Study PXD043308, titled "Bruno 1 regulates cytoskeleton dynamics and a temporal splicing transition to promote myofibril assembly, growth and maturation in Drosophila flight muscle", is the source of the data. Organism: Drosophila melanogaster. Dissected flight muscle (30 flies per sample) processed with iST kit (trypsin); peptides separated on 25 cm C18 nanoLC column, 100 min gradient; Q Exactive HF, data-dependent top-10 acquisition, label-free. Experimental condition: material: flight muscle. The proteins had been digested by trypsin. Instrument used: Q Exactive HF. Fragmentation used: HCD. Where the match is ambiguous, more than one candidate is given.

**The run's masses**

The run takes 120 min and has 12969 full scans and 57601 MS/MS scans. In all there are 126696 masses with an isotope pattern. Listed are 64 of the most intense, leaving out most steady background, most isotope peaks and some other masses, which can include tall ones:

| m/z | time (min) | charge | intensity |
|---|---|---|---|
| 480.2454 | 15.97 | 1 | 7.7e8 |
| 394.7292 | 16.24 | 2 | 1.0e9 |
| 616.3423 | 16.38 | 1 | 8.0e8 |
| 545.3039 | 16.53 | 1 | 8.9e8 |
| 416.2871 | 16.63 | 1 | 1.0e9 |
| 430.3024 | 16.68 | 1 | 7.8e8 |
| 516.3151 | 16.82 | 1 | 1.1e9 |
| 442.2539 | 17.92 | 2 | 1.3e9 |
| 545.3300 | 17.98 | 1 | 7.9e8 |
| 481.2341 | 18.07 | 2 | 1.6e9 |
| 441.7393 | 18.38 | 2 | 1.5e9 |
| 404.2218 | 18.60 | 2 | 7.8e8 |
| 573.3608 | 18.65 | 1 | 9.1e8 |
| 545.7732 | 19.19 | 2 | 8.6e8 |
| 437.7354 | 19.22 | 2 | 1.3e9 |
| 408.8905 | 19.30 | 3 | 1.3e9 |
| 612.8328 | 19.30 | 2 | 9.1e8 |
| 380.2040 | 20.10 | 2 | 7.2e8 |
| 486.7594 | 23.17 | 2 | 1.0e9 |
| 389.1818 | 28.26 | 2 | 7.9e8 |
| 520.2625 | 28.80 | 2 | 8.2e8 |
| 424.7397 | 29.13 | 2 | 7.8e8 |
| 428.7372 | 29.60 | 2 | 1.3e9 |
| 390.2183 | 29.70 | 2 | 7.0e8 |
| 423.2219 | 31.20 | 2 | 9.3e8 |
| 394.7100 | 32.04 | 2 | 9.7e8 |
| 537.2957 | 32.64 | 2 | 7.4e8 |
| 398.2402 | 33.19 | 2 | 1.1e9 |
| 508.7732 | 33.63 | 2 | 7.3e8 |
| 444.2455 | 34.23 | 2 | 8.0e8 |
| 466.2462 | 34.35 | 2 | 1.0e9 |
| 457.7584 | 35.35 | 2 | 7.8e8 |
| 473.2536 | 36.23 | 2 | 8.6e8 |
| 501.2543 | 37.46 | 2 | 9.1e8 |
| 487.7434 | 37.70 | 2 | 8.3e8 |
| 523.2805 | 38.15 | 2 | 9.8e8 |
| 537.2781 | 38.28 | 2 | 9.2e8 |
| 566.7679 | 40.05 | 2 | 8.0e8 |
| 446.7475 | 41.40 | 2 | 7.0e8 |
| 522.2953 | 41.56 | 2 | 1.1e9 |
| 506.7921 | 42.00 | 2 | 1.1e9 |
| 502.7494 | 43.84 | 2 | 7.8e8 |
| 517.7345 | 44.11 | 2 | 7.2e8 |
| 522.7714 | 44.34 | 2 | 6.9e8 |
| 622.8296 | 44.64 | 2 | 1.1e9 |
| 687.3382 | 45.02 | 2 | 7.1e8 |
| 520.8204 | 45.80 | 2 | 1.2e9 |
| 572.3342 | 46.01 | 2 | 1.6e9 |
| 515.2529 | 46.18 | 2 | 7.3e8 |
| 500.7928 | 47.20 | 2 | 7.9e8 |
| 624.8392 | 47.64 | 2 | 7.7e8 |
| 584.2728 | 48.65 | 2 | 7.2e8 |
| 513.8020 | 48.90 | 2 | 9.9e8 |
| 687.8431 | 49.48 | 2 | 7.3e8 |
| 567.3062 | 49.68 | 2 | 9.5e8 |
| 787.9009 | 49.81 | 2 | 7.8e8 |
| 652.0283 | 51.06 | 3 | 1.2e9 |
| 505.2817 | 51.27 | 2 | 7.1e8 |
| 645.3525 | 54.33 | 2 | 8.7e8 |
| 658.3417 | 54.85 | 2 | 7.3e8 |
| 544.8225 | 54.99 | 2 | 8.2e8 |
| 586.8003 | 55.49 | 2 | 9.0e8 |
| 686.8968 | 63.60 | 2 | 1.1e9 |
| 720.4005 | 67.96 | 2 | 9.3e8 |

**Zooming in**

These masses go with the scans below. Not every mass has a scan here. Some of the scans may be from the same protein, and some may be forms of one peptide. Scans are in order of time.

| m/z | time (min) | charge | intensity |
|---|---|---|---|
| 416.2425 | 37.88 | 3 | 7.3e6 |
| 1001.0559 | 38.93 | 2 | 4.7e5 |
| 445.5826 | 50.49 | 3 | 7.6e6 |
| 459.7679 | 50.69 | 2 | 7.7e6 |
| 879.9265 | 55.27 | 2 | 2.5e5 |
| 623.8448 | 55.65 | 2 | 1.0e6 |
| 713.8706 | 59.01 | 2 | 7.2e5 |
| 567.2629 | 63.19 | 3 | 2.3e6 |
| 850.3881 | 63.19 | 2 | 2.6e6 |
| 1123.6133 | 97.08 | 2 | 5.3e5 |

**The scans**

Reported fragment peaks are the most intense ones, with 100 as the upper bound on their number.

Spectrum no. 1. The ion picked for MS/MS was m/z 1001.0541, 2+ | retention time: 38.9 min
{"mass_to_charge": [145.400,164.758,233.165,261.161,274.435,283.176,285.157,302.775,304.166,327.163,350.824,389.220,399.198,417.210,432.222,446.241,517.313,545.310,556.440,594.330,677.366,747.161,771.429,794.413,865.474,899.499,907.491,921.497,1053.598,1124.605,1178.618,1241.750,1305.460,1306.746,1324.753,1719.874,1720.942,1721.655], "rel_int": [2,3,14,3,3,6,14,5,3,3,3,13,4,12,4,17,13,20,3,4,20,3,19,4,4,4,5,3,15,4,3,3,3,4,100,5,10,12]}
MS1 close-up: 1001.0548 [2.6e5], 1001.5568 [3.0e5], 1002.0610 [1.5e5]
Assignments: nothing assigned
Plausible peptides: unidentified

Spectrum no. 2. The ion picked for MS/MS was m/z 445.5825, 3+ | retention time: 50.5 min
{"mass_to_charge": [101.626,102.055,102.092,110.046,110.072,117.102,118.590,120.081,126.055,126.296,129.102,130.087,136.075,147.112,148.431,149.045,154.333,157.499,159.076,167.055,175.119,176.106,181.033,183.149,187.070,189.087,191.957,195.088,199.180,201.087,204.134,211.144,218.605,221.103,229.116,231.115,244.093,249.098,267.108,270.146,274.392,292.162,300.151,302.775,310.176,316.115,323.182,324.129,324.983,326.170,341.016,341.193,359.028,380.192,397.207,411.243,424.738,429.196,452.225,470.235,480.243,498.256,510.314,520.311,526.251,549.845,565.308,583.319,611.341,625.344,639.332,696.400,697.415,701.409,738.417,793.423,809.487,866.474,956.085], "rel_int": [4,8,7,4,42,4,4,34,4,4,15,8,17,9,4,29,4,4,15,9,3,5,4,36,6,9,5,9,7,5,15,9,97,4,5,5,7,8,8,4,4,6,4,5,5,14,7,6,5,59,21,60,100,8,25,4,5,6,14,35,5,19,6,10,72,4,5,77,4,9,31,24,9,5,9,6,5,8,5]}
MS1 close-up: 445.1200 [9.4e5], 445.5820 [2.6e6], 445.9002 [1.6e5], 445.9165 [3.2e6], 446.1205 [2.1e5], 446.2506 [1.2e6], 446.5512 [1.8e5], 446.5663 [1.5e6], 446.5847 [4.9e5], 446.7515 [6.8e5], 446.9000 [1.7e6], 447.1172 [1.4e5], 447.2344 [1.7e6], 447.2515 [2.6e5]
Assignments:
102.055: imm(E)
110.072: imm(H)
129.102: y1-H2O
130.087: y1-NH3
147.112: y1
159.076: internal DA-CO
183.149: a2
187.070: internal DA
195.088: internal HG
201.087: internal AE
204.134: y2
211.144: b2
229.116: internal LD
249.098: internal EH-H2O
267.108: internal EH
292.162: y5++
316.115: internal DAE
323.182: y3-H2O
324.129: internal EHG
326.170: b3
341.193: y3
380.192: internal IEH
397.207: b4
429.196: internal LDAE
452.225: y4-H2O
470.235: y4
498.256: a5
526.251: b5
565.308: y5-H2O
583.319: y5
611.341: a6
639.332: b6
696.400: y6
809.487: y7
Plausible peptides: {"PLDAELIIEHGK": 0.99}

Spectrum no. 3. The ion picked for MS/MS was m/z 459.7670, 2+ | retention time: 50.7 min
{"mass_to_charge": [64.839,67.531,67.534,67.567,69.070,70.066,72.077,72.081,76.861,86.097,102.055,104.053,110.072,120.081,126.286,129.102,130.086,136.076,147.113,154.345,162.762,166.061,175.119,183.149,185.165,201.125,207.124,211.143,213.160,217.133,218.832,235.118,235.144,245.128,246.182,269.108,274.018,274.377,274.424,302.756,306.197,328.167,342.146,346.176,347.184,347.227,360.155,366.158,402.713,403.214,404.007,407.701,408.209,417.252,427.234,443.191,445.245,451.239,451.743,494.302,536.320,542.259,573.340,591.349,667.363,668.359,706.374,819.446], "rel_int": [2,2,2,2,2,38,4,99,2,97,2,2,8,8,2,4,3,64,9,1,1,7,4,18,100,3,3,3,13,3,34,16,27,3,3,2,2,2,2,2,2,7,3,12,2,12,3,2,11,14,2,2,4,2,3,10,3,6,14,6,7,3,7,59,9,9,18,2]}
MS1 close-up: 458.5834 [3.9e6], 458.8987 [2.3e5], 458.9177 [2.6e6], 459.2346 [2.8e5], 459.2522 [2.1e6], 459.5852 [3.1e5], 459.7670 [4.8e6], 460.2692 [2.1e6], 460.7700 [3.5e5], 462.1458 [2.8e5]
Assignments:
70.066: imm(P)
72.081: imm(V)
86.097: imm(L/I)
120.081: imm(F)
129.102: y1-H2O
130.086: y1-NH3
147.113: y1
185.165: a2
201.125: internal TV
213.160: b2
217.133: internal PF-CO
245.128: internal PF
246.182: y2
328.167: internal PFT-H2O
346.176: internal PFT
347.227: y3
360.155: internal DPF
445.245: internal PFTV
494.302: y4
573.340: y5-H2O
591.349: y5
706.374: y6
Plausible peptides: {"VIDPFTVK": 0.99}

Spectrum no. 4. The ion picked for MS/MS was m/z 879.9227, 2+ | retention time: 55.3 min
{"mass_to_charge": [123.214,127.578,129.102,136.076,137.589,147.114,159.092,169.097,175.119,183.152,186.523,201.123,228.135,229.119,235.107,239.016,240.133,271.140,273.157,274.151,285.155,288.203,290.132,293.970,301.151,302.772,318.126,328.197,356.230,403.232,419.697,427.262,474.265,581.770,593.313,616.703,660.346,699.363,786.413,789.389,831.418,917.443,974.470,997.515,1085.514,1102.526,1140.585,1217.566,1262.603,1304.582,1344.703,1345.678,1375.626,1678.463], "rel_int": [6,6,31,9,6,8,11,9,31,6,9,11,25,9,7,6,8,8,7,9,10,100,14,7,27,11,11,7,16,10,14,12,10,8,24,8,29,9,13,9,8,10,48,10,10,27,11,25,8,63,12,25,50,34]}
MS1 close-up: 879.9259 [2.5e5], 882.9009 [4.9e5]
Assignments:
129.102: a2
159.092: imm(W)
175.119: y1
201.123: internal DI-CO
228.135: internal GGL
229.119: internal DI
271.140: b4
288.203: y2
403.232: y3
474.265: y4
660.346: y5
789.389: y6
917.443: y7
974.470: y8
1102.526: y9
1217.566: y10
1304.582: y11
1375.626: y12
Plausible peptides: {"GVGGLASDQGQEWADIR": 0.99}

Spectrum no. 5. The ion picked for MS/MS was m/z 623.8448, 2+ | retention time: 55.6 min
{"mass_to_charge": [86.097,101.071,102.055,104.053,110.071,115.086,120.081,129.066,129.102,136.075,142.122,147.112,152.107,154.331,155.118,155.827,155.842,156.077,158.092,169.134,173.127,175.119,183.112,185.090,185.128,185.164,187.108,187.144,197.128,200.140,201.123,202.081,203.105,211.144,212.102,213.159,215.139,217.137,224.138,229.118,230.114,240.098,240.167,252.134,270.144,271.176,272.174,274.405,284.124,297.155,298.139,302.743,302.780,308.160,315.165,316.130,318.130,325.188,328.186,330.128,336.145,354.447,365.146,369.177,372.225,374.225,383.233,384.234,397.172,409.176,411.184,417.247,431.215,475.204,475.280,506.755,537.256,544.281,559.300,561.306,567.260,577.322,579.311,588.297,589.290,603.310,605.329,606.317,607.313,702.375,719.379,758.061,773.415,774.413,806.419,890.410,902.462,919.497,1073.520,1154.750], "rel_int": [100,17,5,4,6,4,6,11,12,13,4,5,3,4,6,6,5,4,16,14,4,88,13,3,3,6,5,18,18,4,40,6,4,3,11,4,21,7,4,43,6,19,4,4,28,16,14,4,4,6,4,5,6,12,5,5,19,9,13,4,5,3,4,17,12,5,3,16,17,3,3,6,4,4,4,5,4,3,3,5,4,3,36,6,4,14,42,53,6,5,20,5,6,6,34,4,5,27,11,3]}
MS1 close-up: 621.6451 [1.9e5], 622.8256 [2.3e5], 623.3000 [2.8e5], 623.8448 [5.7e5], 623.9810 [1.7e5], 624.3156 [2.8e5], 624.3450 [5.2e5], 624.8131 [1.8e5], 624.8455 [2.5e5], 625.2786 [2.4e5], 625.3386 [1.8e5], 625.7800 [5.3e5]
Assignments:
86.097: imm(L/I)
101.071: imm(Q)
136.075: imm(Y)
158.092: y1-NH3
175.119: y1
201.123: a2
229.118: b2
272.174: y2
325.188: internal QVP
328.186: b3
719.379: y6
806.419: y7
902.462: y8-NH3
919.497: y8
Plausible peptides: {"DLVLSGYQVPR": 0.60, "another sequence or form": 0.40}

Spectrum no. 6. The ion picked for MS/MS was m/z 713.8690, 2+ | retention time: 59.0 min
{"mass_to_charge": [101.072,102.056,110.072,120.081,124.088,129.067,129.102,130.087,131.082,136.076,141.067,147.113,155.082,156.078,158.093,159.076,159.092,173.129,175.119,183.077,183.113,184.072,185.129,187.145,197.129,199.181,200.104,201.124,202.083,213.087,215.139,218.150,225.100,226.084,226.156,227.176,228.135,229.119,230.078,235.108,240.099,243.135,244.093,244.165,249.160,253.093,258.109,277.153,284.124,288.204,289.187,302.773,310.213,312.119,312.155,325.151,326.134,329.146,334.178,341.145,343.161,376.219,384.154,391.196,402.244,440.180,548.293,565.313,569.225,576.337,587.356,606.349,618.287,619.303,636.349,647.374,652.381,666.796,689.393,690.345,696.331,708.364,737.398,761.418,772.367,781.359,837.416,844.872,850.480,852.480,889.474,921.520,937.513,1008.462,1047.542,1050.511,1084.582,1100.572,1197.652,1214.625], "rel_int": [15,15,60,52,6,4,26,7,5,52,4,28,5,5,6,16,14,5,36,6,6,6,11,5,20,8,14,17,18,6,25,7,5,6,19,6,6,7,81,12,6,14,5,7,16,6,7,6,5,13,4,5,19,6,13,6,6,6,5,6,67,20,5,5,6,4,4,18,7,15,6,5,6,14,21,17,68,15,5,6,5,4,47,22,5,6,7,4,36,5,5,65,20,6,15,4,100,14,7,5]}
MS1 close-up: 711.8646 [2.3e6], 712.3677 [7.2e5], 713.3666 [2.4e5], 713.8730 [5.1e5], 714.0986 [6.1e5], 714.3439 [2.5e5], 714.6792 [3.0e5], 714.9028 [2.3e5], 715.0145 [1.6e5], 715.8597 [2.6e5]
Assignments:
136.076: imm(Y)
158.093: y1-NH3
175.119: y1
202.083: a2
230.078: b2
288.204: y2
325.151: b3-H2O
326.134: b3-NH3
343.161: b3
391.196: internal YNL
402.244: y3
565.313: y4
636.349: y5
690.345: b6
737.398: y6
850.480: y7
921.520: y8
1008.462: b9-NH3
1084.582: y9
1197.652: y10
Plausible peptides: {"NDIYALTAYNLR": 0.99}
Probably co-isolated: QAEQELADAHEQLNEVSAQNASISAAK (4+, m/z 713.84): y1 147.113, b2 200.104, y2 218.150, y3 289.187, b3 329.146, y4 376.219, y6 576.337, y7 647.374, y8 761.418, y9 889.474, y11 1047.542

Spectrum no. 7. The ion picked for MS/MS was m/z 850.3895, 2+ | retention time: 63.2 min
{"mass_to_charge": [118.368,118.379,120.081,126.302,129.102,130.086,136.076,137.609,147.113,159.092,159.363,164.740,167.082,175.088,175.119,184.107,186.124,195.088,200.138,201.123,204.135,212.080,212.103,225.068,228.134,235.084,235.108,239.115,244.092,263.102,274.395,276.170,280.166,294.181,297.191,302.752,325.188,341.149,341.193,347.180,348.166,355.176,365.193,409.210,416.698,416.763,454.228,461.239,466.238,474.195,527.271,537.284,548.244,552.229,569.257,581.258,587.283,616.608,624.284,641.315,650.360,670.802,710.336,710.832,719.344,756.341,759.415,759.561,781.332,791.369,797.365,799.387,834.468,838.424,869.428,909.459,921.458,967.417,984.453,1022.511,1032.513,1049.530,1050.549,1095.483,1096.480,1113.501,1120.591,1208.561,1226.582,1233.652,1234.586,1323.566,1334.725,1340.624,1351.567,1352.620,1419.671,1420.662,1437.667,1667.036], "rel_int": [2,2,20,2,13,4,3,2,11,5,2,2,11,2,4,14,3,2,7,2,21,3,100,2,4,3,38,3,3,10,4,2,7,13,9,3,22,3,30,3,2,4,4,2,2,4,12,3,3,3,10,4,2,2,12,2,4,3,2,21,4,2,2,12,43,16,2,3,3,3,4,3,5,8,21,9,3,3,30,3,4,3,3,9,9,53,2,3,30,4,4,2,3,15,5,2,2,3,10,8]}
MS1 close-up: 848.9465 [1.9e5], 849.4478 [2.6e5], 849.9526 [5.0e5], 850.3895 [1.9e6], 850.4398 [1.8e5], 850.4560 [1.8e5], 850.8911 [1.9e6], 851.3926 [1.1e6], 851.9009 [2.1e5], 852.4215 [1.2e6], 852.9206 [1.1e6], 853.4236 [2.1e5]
Assignments:
120.081: imm(F)
129.102: y1-H2O
130.086: y1-NH3
147.113: y1
159.092: imm(W)
184.107: internal PN-CO
186.124: y2-H2O
195.088: internal HG
200.138: internal NI-CO
204.135: y2
212.103: internal PN
228.134: internal NI
235.108: a2
263.102: b2
325.188: internal PNI
341.193: y3
454.228: internal PNIE
474.195: b4
527.271: y4
548.244: y9-H2O++
569.257: internal PNIED
587.283: b5
624.284: y5-NH3
641.315: y5
710.336: y12-H2O++
710.832: y12-NH3++
719.344: y12++
756.341: y6
869.428: y7
967.417: y8-NH3
984.453: y8
1095.483: y9-H2O
1096.480: y9-NH3
1113.501: y9
1208.561: y10-H2O
1226.582: y10
1340.624: y11
1419.671: y12-H2O
1420.662: y12-NH3
1437.667: y12
Plausible peptides: {"DFPNIEDLDNWHGK": 0.99}

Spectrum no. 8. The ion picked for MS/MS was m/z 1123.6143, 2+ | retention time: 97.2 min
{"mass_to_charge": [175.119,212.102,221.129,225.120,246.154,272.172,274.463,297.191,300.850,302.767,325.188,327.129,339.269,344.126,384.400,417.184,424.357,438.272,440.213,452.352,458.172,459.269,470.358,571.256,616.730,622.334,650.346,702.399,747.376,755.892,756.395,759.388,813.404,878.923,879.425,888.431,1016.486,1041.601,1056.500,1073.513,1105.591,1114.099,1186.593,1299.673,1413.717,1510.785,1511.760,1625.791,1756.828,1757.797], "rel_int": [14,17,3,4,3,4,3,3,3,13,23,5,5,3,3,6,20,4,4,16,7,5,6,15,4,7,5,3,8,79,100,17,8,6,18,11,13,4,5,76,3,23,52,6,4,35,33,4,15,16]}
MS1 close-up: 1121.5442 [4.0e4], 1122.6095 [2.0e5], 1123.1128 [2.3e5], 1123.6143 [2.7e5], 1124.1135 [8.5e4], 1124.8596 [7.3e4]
Assignments: nothing assigned
Plausible peptides: unidentified

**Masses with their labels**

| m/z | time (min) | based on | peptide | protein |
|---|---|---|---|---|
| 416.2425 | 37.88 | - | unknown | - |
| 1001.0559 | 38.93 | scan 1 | unknown | - |
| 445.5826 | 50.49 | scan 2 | PLDAELIIEHGK | Tkt |
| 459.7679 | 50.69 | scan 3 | VIDPFTVK | Tkt |
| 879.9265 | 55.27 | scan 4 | GVGGLASDQGQEWADIR | Cyp12b2 |
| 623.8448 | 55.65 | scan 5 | DLVLSGYQVPR (uncertain) | Cyp12b2, if the peptide is right |
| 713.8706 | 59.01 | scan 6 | NDIYALTAYNLR | NitFhit |
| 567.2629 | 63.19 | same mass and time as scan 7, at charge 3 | DFPNIEDLDNWHGK | Tkt |
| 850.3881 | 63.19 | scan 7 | DFPNIEDLDNWHGK | Tkt |
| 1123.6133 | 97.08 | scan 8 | unknown | - |

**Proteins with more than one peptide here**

- Scans 2, 3 and 7: 3 peptides of transketolase (Tkt, Q9VHN7). These scans cover residues 249-262 and 535-554 of its 626 residues.